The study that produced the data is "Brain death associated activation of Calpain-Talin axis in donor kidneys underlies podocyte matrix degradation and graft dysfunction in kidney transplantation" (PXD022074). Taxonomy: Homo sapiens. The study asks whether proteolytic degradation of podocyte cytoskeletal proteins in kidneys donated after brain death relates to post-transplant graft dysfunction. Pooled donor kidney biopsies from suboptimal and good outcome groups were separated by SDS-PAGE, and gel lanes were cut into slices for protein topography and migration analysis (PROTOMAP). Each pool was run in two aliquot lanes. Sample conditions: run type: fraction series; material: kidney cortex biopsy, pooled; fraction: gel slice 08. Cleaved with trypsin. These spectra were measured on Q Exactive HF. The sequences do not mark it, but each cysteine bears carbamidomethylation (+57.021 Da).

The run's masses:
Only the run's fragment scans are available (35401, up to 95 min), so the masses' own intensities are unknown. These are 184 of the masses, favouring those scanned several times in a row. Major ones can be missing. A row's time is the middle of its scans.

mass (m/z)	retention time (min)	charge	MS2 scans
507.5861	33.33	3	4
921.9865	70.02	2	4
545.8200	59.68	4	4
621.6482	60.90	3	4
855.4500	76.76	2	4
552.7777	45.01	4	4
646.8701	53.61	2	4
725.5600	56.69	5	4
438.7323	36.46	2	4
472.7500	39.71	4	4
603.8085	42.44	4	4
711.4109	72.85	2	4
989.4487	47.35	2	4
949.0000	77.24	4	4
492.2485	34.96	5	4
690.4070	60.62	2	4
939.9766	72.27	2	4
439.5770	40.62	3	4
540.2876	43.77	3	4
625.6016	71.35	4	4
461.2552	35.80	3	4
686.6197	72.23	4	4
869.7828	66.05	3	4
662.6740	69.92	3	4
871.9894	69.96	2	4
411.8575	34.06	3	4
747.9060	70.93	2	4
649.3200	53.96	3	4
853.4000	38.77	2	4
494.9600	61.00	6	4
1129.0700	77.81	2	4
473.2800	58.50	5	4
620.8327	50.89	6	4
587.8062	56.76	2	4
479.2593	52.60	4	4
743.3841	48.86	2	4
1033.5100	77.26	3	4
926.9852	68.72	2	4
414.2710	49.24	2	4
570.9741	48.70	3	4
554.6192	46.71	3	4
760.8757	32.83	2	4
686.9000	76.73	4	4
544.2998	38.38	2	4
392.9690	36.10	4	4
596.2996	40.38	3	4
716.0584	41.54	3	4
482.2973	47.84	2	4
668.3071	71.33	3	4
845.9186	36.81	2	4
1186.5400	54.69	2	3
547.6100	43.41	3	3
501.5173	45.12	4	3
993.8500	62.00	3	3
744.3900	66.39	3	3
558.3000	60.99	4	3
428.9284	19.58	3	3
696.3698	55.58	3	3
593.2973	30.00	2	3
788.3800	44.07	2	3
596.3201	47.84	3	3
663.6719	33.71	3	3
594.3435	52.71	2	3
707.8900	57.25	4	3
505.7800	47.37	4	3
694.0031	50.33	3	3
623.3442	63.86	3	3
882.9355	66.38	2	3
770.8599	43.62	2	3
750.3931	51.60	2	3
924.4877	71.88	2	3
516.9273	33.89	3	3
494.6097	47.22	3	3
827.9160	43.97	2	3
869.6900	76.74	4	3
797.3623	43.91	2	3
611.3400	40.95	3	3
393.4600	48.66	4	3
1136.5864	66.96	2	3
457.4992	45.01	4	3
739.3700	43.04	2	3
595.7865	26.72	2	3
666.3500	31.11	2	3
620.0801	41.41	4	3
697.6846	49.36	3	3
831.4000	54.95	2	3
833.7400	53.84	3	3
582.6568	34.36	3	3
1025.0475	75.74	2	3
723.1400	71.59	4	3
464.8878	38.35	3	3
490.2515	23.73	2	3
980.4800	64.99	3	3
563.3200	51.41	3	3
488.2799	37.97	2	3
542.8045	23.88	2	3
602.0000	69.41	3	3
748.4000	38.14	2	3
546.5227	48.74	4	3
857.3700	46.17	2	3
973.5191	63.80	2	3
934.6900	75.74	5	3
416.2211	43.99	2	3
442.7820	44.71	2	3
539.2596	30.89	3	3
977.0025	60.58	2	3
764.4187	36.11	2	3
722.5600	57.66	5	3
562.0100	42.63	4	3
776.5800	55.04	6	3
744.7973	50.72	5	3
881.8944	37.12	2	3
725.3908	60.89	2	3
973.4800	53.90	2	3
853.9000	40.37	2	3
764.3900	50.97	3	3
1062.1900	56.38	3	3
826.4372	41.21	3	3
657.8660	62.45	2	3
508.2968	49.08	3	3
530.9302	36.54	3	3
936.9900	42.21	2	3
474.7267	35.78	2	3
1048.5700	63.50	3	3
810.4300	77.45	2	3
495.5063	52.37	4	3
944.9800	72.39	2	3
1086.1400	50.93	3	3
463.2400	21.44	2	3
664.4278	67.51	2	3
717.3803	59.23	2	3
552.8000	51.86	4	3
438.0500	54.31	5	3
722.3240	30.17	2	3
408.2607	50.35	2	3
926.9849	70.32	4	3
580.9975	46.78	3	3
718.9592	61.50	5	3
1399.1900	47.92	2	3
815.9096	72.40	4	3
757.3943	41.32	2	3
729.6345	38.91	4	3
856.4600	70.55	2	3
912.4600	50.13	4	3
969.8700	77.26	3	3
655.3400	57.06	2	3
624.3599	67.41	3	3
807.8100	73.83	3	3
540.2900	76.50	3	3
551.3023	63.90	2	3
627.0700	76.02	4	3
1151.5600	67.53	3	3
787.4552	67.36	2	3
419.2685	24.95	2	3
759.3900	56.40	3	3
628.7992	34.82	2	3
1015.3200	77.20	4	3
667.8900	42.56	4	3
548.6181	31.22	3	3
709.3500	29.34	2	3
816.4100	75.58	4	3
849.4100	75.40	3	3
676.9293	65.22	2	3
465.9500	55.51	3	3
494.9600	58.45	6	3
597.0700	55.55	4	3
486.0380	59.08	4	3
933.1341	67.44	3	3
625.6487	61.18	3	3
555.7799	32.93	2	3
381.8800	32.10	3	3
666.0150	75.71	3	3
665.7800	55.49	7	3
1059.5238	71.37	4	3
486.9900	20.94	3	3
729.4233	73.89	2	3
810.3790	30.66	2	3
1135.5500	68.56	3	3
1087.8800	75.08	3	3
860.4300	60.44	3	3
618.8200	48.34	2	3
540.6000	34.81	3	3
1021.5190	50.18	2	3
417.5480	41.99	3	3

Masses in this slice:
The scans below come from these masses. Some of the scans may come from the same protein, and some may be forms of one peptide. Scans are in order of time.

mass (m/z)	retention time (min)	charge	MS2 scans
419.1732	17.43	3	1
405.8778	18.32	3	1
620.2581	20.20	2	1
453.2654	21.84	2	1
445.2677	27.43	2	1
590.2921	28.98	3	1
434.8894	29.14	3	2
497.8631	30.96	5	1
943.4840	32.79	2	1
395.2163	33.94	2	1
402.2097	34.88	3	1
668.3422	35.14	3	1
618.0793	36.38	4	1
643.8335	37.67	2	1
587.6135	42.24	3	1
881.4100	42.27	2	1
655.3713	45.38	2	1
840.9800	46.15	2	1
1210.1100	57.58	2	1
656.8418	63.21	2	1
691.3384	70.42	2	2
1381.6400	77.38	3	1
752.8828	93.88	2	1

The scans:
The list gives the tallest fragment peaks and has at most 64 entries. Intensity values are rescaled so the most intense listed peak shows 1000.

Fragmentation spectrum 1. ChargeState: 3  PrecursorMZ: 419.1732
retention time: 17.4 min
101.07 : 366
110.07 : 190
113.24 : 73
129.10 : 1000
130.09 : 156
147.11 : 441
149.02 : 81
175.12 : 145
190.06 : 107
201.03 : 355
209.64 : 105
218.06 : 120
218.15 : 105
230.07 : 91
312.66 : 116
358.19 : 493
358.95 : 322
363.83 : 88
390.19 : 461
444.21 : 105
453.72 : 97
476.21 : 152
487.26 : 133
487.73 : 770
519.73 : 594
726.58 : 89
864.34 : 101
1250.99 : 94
What each peak is:
y1 +K 147.11
y2 +A 218.15
y6(2+) 390.19
y8(2+) +GD 476.21
y9(2+) +S 519.73
b2 +GC 218.06
y1-H2O 129.10
y1-NH3 130.09
y6-CH4SO(2+) 358.19
y8-CH4SO(2+) 444.21
y9-CH4SO(2+) 487.73
a2 190.06
Best match: GCSGDEREM(ox)AK (prob. 99%)

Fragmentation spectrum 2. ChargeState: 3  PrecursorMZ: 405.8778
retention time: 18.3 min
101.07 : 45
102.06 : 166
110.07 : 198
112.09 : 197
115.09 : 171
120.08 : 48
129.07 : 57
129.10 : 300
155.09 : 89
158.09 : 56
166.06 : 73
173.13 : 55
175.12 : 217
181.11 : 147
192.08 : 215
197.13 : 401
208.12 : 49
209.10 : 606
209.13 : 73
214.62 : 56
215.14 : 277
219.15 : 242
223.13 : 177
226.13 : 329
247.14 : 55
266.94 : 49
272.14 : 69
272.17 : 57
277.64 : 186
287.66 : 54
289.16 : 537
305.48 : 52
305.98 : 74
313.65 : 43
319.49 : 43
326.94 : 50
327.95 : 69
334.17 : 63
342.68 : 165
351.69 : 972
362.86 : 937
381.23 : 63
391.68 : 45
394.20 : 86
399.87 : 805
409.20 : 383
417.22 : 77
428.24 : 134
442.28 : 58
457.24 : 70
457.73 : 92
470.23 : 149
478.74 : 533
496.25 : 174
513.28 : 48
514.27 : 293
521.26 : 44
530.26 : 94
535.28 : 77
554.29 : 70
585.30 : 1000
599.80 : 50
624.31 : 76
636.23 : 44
What each peak is:
y1 +R 175.12
y3 +GG 289.16
y4(2+) +R 223.13
y5(2+) +E 287.66
y6(2+) +Q 351.69
y7(2+) +D 409.20
y9(3+) +IR 362.86
b4 514.27
b9(2+) 521.26
y1-NH3 158.09
y3-NH3 272.14
y4-NH3 428.24
y4-NH3(2+) 214.62
y6-H2O(2+) 342.68
y8-NH3(2+) 478.74
y9-NH3(2+) 535.28
b3-H2O 381.23
b4-H2O 496.25
b5-H2O 624.31
a1 102.06
a2 215.14
precursor-H2O(3+) 399.87
internal IRDQ 513.28
imm(Q) 101.07
imm(R-NH3) 112.09
Best match: EIRDQERGGR (prob. 99%)

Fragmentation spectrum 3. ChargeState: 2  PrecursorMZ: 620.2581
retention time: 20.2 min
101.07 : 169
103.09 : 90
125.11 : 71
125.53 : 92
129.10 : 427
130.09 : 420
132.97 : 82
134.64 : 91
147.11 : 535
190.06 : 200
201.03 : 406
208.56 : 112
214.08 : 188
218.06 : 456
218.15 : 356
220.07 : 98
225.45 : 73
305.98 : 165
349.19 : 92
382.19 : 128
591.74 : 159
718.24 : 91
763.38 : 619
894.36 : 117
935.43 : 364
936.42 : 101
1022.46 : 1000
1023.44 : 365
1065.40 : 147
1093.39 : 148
Compared with scan 1, the neutral mass is about 16.00 Da lighter. The peaks in common include that scan's b2, y1 and y2. Moved by the same mass, divided by the ion's charge: scan 1's y6(2+) to 382.19.
What each peak is:
y1 +K 147.11
y2 +A 218.15
y3 +M 349.19
y6 +ERE 763.38
y6(2+) 382.19
y8 +GD 935.43
y9 +S 1022.46
y10(2+) +C 591.74
b2 +GC 218.06
b10 1093.39
y1-H2O 129.10
y1-NH3 130.09
a2 190.06
a10 1065.40
Best match: GCSGDEREMAK (prob. 99%)

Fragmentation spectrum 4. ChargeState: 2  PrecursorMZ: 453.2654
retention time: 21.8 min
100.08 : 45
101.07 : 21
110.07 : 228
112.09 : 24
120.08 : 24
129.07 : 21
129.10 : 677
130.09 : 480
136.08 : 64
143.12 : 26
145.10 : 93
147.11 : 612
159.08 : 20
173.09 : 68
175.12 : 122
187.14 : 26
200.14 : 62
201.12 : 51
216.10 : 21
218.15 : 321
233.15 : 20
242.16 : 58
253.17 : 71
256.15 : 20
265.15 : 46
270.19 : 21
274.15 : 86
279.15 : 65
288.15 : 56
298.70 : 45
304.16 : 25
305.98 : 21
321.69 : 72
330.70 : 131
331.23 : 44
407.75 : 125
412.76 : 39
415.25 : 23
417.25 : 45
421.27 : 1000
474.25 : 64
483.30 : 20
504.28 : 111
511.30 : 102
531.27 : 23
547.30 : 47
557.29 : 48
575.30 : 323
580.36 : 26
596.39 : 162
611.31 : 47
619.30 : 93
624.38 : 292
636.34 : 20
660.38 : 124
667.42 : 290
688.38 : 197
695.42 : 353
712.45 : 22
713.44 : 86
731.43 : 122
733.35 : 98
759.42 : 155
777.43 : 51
What each peak is:
y1 +K 147.11
y2 +A 218.15
y3 +L 331.23
y6 +GM(ox)T 636.34
b2 +LR 270.19
b4 +GM(ox) 474.25
b5 +T 575.30
b5(2+) 288.15
b6 +L 688.38
b7 +A 759.42
y1-H2O 129.10
y1-NH3 130.09
y2-H2O 200.14
y2-NH3 201.12
y4-NH3 415.25
y6-NH3 619.30
b2-NH3 253.17
b5-CH4SO 511.30
b5-H2O 557.29
b5-H2O(2+) 279.15
b6-CH4SO 624.38
b7-CH4SO 695.42
a5 547.30
a6 660.38
a7 731.43
precursor-CH4SO(2+) 421.27
imm(R-NH3) 112.09
Best match: LRGM(ox)TLAK (prob. 99%)

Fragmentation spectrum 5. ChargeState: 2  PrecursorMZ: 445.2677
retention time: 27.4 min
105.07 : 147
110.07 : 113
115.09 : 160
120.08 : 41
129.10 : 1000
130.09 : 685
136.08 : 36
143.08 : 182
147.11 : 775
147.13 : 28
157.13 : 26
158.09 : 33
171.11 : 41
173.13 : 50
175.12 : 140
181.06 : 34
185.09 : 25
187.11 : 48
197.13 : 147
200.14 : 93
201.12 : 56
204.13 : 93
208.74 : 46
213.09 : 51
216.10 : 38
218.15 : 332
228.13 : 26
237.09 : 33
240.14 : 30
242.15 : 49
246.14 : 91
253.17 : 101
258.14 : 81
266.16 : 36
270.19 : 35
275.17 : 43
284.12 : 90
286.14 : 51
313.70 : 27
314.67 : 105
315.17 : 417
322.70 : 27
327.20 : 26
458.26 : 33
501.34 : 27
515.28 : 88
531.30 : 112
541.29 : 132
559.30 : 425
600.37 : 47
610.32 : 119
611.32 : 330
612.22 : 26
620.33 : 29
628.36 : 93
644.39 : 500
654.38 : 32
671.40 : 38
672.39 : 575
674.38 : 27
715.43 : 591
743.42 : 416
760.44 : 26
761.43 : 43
Relative to scan 4, the neutral mass is about 16.00 Da lighter. The peaks in common include that scan's b2, y1 and y2. Moved by the same mass: that scan's b4 to 458.26, b5 to 559.30, b6 to 672.39, b7 to 743.42.
What each peak is:
y1 +K 147.11
y2 +A 218.15
b2 +LR 270.19
b4 +GM 458.26
b5 +T 559.30
b6 +L 672.39
b7 +A 743.42
y1-H2O 129.10
y1-NH3 130.09
y2-H2O 200.14
y2-NH3 201.12
b2-NH3 253.17
b5-H2O 541.29
b6-H2O 654.38
a5 531.30
a6 644.39
a7 715.43
Best match: LRGMTLAK (prob. 98%)

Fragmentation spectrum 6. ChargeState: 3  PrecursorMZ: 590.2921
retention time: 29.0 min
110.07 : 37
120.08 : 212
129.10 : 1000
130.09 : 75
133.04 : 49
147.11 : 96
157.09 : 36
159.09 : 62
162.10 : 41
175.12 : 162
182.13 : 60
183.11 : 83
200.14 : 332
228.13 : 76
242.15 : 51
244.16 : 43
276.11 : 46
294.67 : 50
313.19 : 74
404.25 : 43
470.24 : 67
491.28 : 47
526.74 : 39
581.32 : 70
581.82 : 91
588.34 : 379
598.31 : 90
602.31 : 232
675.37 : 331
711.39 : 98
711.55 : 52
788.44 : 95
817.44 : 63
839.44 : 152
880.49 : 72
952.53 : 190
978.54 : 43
What each peak is:
y1 +K 147.11
y3 +KE 404.25
y4 +S 491.28
y5 +P 588.34
y5(2+) 294.67
y6 +S 675.37
y7 +L 788.44
b2 +AK 200.14
y1-H2O 129.10
y1-NH3 130.09
b2-H2O 182.13
b2-NH3 183.11
imm(F) 120.08
Best match: AKESDFSDTLSPSKEK (prob. 90%)

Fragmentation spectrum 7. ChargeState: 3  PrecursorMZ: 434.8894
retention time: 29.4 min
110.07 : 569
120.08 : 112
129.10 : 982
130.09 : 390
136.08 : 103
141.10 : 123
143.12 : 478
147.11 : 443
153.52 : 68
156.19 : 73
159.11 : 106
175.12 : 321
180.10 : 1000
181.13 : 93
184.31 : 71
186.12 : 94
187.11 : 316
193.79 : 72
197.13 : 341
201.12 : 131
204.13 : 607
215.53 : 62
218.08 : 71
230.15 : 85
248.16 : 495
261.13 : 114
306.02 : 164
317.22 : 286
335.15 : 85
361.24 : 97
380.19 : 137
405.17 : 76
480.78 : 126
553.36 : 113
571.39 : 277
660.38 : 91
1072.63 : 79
What each peak is:
y1 +K 147.11
y2 +G 204.13
y3 +L 317.22
y3(2+) 159.11
b2 +LM(ox) 261.13
y1-H2O 129.10
y1-NH3 130.09
y2-H2O 186.12
y2-NH3 187.11
b2-CH4SO 197.13
imm(H) 110.07
Best match: LM(ox)EVM(ox)NHVLGK (prob. 99%)

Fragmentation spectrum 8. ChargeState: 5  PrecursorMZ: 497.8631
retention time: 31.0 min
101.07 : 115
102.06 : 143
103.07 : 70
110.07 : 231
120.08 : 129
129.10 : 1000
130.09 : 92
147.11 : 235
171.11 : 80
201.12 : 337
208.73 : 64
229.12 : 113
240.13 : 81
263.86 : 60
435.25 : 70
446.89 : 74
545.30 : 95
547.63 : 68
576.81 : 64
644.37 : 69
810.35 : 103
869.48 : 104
What each peak is:
y1 +K 147.11
y5 545.30
y6 +V 644.37
y8 +PQ 869.48
y8(2+) 435.25
b2 +VE 229.12
y1-H2O 129.10
y1-NH3 130.09
a2 201.12
internal VA 171.11
imm(Q) 101.07
imm(E) 102.06
imm(H) 110.07
imm(F) 120.08
Best match: VEQVKFDATSM(ox)HVKPQVAAQQK (prob. 60%) / something else (prob. 40%)

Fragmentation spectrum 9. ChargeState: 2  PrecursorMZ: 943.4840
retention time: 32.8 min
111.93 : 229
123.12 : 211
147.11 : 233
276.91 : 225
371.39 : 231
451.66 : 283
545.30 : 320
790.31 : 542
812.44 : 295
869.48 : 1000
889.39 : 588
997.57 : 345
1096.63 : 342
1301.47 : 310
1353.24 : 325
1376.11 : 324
What each peak is:
y1 +K 147.11
y5 545.30
y8 +PQV 869.48
y9 +K 997.57
y10 +V 1096.63
y15(2+) 812.44
b7 790.31
b8 +V 889.39
Best match: FDATSMHVKPQVAAQQK (prob. 90%)

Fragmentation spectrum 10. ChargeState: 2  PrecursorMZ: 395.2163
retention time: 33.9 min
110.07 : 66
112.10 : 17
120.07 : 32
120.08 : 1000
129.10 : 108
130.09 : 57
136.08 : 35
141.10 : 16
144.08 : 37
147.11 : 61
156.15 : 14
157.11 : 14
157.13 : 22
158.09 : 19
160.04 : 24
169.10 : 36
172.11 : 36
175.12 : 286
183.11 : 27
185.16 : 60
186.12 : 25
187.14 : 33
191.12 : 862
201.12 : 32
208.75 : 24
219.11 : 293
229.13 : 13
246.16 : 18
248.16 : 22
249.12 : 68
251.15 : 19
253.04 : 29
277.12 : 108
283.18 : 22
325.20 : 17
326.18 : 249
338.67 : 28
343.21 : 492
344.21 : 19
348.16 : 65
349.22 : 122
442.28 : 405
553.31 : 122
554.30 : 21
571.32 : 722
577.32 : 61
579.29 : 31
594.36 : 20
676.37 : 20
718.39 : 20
What each peak is:
y1 +R 175.12
y2 +A 246.16
y3 +P 343.21
y4 +V 442.28
y5 +E 571.32
y6 +F 718.39
b2 +AF 219.11
b3 +E 348.16
y1-H2O 157.11
y1-NH3 158.09
y3-H2O 325.20
y3-NH3 326.18
y5-H2O 553.31
y5-NH3 554.30
a2 191.12
internal PA-CO 141.10
internal PA 169.10
internal FE-CO 249.12
internal FE 277.12
imm(F) 120.08
Best match: AFEVPAR (prob. 99%)

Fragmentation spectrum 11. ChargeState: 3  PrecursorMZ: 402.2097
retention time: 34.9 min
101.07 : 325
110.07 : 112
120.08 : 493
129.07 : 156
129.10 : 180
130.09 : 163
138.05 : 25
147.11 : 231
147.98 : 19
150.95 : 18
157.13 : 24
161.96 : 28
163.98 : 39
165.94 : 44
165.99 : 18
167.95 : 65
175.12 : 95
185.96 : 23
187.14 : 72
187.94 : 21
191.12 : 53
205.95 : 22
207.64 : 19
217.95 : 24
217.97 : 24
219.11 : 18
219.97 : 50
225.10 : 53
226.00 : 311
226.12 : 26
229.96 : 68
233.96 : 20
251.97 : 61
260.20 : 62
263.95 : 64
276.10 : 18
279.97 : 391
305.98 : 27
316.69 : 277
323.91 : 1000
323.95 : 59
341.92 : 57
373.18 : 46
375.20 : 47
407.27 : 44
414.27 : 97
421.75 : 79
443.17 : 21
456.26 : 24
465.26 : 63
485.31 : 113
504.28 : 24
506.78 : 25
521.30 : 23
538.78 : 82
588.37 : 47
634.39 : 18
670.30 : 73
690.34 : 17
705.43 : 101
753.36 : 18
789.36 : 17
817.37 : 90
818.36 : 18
What each peak is:
y1 +K 147.11
y2 +I 260.20
y3 +F 407.27
y4 +N 521.30
y5 +L 634.39
y6 +A 705.43
y7(2+) +H 421.75
y8(2+) +S 465.26
y9(2+) +M(ox) 538.78
b2 +GA 129.07
y1-H2O 129.10
y1-NH3 130.09
y4-NH3 504.28
y8-H2O(2+) 456.26
y9-CH4SO(2+) 506.78
a2 101.07
internal LNF 375.20
internal AM(ox)SH 443.17
imm(H) 110.07
imm(F) 120.08
Best match: GAM(ox)SHALNFIK (prob. 99%)

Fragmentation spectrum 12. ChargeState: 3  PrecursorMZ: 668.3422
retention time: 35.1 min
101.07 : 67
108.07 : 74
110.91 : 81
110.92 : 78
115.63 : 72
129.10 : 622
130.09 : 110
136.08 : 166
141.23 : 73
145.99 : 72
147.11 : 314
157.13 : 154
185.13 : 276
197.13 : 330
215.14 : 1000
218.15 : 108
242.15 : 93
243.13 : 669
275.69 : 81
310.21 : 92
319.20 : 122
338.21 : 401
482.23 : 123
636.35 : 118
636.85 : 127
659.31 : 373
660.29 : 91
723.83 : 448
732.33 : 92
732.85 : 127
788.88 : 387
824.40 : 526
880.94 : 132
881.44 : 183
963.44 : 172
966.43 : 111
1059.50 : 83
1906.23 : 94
What each peak is:
y1 +K 147.11
y2 +A 218.15
y3 +T 319.20
y8 963.44
y8(2+) 482.23
y12(2+) 732.33
y13(2+) +L 788.88
y14(2+) +A 824.40
y15(2+) +I 880.94
b2 +EL 243.13
y1-H2O 129.10
y1-NH3 130.09
y11-H2O(2+) 659.31
y12-NH3(2+) 723.83
b3-H2O 338.21
a2 215.14
internal IA-CO 157.13
internal IA 185.13
internal LQ 242.15
imm(Q) 101.07
imm(Y) 136.08
y15(2+) isotope 881.44
Best match: ELIALQEDKHNYETTAK (prob. 99%)

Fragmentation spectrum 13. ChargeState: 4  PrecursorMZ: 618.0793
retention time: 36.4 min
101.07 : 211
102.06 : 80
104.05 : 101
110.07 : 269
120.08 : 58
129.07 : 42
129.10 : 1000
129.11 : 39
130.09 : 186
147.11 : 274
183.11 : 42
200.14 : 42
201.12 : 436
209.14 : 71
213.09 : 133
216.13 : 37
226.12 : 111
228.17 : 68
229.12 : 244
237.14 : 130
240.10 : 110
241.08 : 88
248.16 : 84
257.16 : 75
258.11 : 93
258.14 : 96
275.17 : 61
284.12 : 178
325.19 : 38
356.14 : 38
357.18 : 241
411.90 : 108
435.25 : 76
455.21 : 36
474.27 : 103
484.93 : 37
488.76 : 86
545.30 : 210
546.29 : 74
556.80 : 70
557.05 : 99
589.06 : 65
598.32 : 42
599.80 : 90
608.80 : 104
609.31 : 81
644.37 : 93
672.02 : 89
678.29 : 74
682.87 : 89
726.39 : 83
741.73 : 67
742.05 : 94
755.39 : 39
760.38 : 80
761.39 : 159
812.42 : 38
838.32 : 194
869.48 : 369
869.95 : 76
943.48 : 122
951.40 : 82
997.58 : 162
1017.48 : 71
Compared with scan 9, this peptide measures about 583.33 Da heavier. The peaks in common include scan 9's y1, y5, y8, y9 and y15(2+).
What each peak is:
y1 +K 147.11
y2 +Q 275.17
y4 +AQ 474.27
y5 +A 545.30
y6 +V 644.37
y8 +PQ 869.48
y8(2+) 435.25
y9 +K 997.58
y11(3+) +HV 411.90
y12(2+) +M 682.87
y13(2+) +S 726.39
y15(2+) +AT 812.42
y16(2+) +D 869.95
y17(2+) +F 943.48
y18(3+) +K 672.02
b2 +VE 229.12
b3 +Q 357.18
b16(3+) 609.31
y1-H2O 129.10
y1-NH3 130.09
y2-H2O 257.16
y2-NH3 258.14
a2 201.12
internal HV-CO 209.14
internal PQ 226.12
internal VK 228.17
internal HV 237.14
internal EQ-H2O 240.10
internal EQ 258.11
internal PQV 325.19
internal SMH 356.14
internal SMHV 455.21
imm(Q) 101.07
imm(E) 102.06
imm(M) 104.05
imm(H) 110.07
imm(F) 120.08
Best match: VEQVKFDATSMHVKPQVAAQQK (prob. 99%)

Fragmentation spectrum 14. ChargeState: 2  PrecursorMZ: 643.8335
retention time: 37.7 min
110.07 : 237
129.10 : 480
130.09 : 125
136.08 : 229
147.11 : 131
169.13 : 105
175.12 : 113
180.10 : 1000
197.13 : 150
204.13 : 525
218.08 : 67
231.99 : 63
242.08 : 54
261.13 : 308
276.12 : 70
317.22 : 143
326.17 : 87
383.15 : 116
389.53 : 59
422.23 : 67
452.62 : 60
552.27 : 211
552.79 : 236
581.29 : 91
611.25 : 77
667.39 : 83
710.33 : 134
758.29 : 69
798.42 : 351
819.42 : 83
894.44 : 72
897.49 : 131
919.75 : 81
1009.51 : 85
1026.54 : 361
Against scan 7, the neutral mass is about 15.99 Da lighter. Recurring here: scan 7's b2, y1, y2 and y3.
What each peak is:
y1 +K 147.11
y2 +G 204.13
y3 +L 317.22
y6 +NHV 667.39
y7 +M 798.42
y8 +V 897.49
y9 +E 1026.54
b2 +LM(ox) 261.13
y1-H2O 129.10
y1-NH3 130.09
y9-NH3 1009.51
b2-CH4SO 197.13
b3-CH4SO 326.17
internal MNH 383.15
imm(H) 110.07
Best match: LM(ox)EVMNHVLGK (prob. 99%)

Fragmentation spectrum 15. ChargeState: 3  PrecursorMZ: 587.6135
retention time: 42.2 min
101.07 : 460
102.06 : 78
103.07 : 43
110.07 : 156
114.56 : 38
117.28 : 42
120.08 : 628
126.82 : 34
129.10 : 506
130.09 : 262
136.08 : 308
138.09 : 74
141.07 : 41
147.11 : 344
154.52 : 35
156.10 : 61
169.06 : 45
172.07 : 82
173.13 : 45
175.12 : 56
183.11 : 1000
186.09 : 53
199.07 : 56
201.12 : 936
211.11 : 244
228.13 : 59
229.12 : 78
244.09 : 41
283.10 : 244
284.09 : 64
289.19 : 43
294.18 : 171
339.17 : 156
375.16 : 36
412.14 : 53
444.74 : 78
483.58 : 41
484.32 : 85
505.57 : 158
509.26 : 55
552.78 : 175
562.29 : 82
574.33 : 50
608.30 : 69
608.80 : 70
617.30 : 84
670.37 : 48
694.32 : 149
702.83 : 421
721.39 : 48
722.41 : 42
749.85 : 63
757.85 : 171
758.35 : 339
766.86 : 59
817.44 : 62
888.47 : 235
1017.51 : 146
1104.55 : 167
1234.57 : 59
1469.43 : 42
What each peak is:
y1 +K 147.11
y2 +F 294.18
y5 +RGY 670.37
y6 +F 817.44
y7 +A 888.47
y7(2+) 444.74
y8 +E 1017.51
y8(2+) 509.26
y9 +S 1104.55
y9(2+) 552.78
y10(2+) +E 617.30
y12(2+) +GN 702.83
y13(2+) +Q 766.86
b2 +EV 229.12
y1-H2O 129.10
y1-NH3 130.09
y10-H2O(2+) 608.30
y12-NH3(2+) 694.32
y13-H2O(2+) 757.85
y13-NH3(2+) 758.35
b2-H2O 211.11
b3-H2O 339.17
a1 102.06
a2 201.12
internal GN 172.07
internal QG 186.09
internal VQ 228.13
internal NE 244.09
imm(Q) 101.07
imm(F) 120.08
imm(Y) 136.08
y10-H2O(2+) isotope 608.80
Best match: EVQGNESEAFRGYFK (prob. 99%)

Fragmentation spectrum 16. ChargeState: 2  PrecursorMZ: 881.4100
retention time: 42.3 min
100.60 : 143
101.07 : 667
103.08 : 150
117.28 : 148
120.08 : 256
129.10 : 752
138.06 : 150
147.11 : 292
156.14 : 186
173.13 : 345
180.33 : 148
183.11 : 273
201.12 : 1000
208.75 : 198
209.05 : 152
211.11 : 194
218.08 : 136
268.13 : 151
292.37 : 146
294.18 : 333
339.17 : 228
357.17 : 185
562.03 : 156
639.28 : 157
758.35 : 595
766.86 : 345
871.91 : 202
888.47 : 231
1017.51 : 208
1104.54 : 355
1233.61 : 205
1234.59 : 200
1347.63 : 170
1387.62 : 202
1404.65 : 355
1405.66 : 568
What each peak is:
y1 +K 147.11
y2 +F 294.18
y7 888.47
y8 +E 1017.51
y9 +S 1104.54
y11 +NE 1347.63
y12 +G 1404.65
y13(2+) +Q 766.86
b3 +EVQ 357.17
y1-H2O 129.10
y12-NH3 1387.62
y13-NH3(2+) 758.35
b2-H2O 211.11
b3-H2O 339.17
b6-H2O 639.28
a2 201.12
precursor-H2O(2+) 871.91
imm(Q) 101.07
imm(F) 120.08
y12 isotope 1405.66
Best match: EVQGNESEAFRGYFK as its M+1 isotope (prob. 99%)

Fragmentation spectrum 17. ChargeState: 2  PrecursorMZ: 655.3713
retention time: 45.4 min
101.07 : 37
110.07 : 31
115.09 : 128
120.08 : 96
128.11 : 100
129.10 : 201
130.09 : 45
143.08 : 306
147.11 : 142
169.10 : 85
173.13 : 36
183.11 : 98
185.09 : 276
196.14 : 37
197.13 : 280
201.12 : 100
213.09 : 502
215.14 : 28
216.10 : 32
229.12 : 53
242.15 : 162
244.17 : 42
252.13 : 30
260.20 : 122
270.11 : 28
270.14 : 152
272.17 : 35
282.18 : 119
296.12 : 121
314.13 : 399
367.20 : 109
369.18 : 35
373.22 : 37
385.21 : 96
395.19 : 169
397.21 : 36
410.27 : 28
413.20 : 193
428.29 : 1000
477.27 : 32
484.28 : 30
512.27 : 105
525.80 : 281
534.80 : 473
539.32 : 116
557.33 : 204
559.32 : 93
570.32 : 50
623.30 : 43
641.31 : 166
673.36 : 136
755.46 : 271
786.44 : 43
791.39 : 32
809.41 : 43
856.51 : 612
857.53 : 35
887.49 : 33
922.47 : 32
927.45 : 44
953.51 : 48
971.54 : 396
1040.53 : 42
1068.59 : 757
What each peak is:
y1 +K 147.11
y2 +L 260.20
y4 +PA 428.29
y5 +E 557.33
y7 +VV 755.46
y8 +T 856.51
y9 +D 971.54
y10 +P 1068.59
y10(2+) 534.80
b2 +AA 143.08
b3 +V 242.15
y1-H2O 129.10
y1-NH3 130.09
y5-H2O 539.32
y9-H2O(2+) 477.27
y10-H2O(2+) 525.80
a2 115.09
internal PA 169.10
internal TV-CO 173.13
internal TV-H2O 183.11
internal PD-CO 185.09
internal VP 197.13
internal TV 201.12
internal PD 213.09
internal VE 229.12
internal PAL 282.18
internal PDT-H2O 296.12
internal PDT 314.13
internal VEPA 397.21
internal PDTVV 512.27
internal PDTVVE 641.31
Best match: AAVPDTVVEPALK (prob. 99%)

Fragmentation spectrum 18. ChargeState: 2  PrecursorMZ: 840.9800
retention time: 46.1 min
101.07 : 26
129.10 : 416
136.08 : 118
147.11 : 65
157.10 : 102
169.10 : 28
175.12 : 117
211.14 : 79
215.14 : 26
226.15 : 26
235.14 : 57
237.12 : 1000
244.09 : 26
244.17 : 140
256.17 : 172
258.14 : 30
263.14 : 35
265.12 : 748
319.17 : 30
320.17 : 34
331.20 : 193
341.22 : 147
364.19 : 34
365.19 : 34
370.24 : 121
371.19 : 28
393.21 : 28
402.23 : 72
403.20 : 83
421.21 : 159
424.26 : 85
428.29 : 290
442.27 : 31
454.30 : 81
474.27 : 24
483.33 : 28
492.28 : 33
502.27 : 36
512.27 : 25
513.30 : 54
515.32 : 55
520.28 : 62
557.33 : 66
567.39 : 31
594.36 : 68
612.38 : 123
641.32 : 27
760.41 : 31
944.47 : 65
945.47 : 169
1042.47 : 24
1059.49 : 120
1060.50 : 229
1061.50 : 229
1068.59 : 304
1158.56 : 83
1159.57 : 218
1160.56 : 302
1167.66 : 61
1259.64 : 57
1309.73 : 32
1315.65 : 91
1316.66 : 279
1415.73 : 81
What each peak is:
y1 +K 147.11
y4 +PAL 428.29
y5 +E 557.33
y10 1068.59
y11 +V 1167.66
y13 +AA 1309.73
b4 442.27
b5 +A 513.30
b6 +V 612.38
y1-H2O 129.10
b4-H2O 424.26
b6-H2O 594.36
a2 215.14
Best match: ELKAAVPDTVVEPALK as its M+1 isotope (prob. 90%)

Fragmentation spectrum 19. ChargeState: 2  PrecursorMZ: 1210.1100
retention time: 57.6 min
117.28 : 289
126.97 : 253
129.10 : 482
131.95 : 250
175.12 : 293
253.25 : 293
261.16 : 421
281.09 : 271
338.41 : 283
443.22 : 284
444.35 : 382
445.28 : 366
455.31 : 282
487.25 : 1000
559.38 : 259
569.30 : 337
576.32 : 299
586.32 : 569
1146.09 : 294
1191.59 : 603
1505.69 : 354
What each peak is:
y3 +GGK 261.16
y5 +AL 445.28
y6 +M 576.32
y11 1191.59
y14 +GQE 1505.69
b4 487.25
b5 +V 586.32
y1-H2O 129.10
b5-NH3 569.30
Best match: TEKQVVVEGQEPANFWMALGGK as its M+1 isotope (prob. 85%) / something else (prob. 15%)

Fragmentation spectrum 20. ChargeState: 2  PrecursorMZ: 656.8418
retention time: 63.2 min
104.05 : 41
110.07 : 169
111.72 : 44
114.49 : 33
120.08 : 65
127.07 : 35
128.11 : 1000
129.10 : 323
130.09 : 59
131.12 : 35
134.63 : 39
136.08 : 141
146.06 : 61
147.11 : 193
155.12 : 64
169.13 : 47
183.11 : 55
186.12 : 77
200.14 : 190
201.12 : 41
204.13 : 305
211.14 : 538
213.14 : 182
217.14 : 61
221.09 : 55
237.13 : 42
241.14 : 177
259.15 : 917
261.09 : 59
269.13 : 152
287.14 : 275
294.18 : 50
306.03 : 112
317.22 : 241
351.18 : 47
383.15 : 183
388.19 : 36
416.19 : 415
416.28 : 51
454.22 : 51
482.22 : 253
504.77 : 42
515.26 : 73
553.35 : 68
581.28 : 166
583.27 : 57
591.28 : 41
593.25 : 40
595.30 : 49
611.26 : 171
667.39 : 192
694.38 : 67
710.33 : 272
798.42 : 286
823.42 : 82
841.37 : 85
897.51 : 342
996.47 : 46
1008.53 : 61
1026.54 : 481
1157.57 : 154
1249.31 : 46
Against scan 7, the neutral mass is about 10.02 Da heavier. Recurring here: that scan's y1, y2 and y3.
What each peak is:
y1 +K 147.11
y2 +G 204.13
y3 +L 317.22
y4 +V 416.28
y5 +H 553.35
y6 +N 667.39
y7 +M 798.42
y8 +V 897.51
y9 +E 1026.54
y10 +M 1157.57
b2 +(ac)-LM 287.14
b3 +E 416.19
b4 +V 515.26
b8 996.47
y1-H2O 129.10
y1-NH3 130.09
y2-H2O 186.12
y9-H2O 1008.53
y9-H2O(2+) 504.77
b2-H2O 269.13
a1 128.11
a2 259.15
a3 388.19
internal HV 237.13
internal ME 261.09
internal NHV 351.18
internal MNH 383.15
internal VMNH 482.22
imm(M) 104.05
imm(H) 110.07
Best match: (ac)-LMEVMNHVLGK (prob. 85%) / something else (prob. 15%)

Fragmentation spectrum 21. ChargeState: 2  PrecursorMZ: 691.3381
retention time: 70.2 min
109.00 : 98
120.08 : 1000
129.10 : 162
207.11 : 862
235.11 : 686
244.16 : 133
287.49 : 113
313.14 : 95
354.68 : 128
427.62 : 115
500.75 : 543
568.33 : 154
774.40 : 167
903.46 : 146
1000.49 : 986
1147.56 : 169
What each peak is:
y5 774.40
y6 +E 903.46
y7 +P 1000.49
y7(2+) 500.75
y8 +F 1147.56
b2 +SF 235.11
a2 207.11
imm(F) 120.08
Best match: SFFPENWLWR (prob. 90%)

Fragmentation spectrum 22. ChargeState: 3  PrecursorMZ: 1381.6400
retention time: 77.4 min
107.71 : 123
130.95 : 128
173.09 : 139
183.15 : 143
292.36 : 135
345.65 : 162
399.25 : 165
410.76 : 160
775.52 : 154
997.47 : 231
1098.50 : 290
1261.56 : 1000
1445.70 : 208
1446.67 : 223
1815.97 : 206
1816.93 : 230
What each peak is:
y8 997.47
y9 +T 1098.50
y10 +Y 1261.56
y12 +AI 1445.70
b2 +TA 173.09
Best match: TASSLSYDIHYWIGQDSSLDEQGAAAIYTTQMDDFLK as its M+2 isotope (prob. 50%) / something else (prob. 50%)

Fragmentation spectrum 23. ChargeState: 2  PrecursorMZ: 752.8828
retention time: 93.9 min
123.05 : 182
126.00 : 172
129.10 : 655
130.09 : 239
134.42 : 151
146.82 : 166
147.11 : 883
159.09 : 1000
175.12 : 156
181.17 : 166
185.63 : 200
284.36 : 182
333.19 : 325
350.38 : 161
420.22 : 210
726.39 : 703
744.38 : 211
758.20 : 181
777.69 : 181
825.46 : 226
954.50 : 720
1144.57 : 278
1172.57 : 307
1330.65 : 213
What each peak is:
y1 +K 147.11
y2 +W 333.19
y3 +S 420.22
b7 726.39
b8 +V 825.46
b9 +E 954.50
b11 +MS 1172.57
y1-H2O 129.10
y1-NH3 130.09
y12-H2O 1330.65
a11 1144.57
imm(W) 159.09
Best match: RNVVAGEVEMSWK (prob. 99%)

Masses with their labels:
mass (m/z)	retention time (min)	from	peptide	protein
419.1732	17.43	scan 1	GCSGDEREM(ox)AK	VIL1
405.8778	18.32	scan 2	EIRDQERGGR	VIL1
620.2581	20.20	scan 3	GCSGDEREMAK	VIL1
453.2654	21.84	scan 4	LRGM(ox)TLAK	VIL1
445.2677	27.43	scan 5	LRGMTLAK	VIL1
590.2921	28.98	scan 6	AKESDFSDTLSPSKEK	SLMAP
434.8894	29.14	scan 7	LM(ox)EVM(ox)NHVLGK	VIL1
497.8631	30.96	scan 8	VEQVKFDATSM(ox)HVKPQVAAQQK (uncertain)	VIL1, if the peptide is right
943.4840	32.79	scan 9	FDATSMHVKPQVAAQQK	VIL1
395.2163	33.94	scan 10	AFEVPAR	VIL1
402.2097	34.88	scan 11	GAM(ox)SHALNFIK	VIL1
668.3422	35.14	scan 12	ELIALQEDKHNYETTAK	SLMAP
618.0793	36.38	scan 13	VEQVKFDATSMHVKPQVAAQQK	VIL1
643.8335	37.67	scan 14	LM(ox)EVMNHVLGK	VIL1
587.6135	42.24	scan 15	EVQGNESEAFRGYFK	VIL1
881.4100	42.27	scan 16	EVQGNESEAFRGYFK as its M+1 isotope	VIL1
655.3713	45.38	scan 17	AAVPDTVVEPALK	VIL1
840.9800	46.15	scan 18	ELKAAVPDTVVEPALK as its M+1 isotope	VIL1
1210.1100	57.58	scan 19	TEKQVVVEGQEPANFWMALGGK as its M+1 isotope	VIL1
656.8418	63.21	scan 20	(ac)-LMEVMNHVLGK	VIL1
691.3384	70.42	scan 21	SFFPENWLWR	C4A (or a close relative)
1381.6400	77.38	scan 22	TASSLSYDIHYWIGQDSSLDEQGAAAIYTTQMDDFLK as its M+2 isotope (uncertain)	VIL1, if the peptide is right
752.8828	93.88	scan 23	RNVVAGEVEMSWK	VIL1

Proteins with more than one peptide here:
- Scans 1, 2, 3, 4, 5, 7, 9, 10, 11, 13, 14, 15, 16, 17, 18, 19, 20 and 23: 13 peptides of Villin-1 (VIL1, P09327). These scans cover residues 98-112, 146-158, 188-205, 222-232, 235-250, 310-320, 370-391, 530-536, 561-571 and 580-601 of its 827 residues. Scans 8 and 22 may belong here too.
- Scans 6 and 12: 2 peptides of Sarcolemmal membrane-associated protein (SLMAP, Q14BN4). These scans cover residues 239-255 and 442-457 of its 828 residues.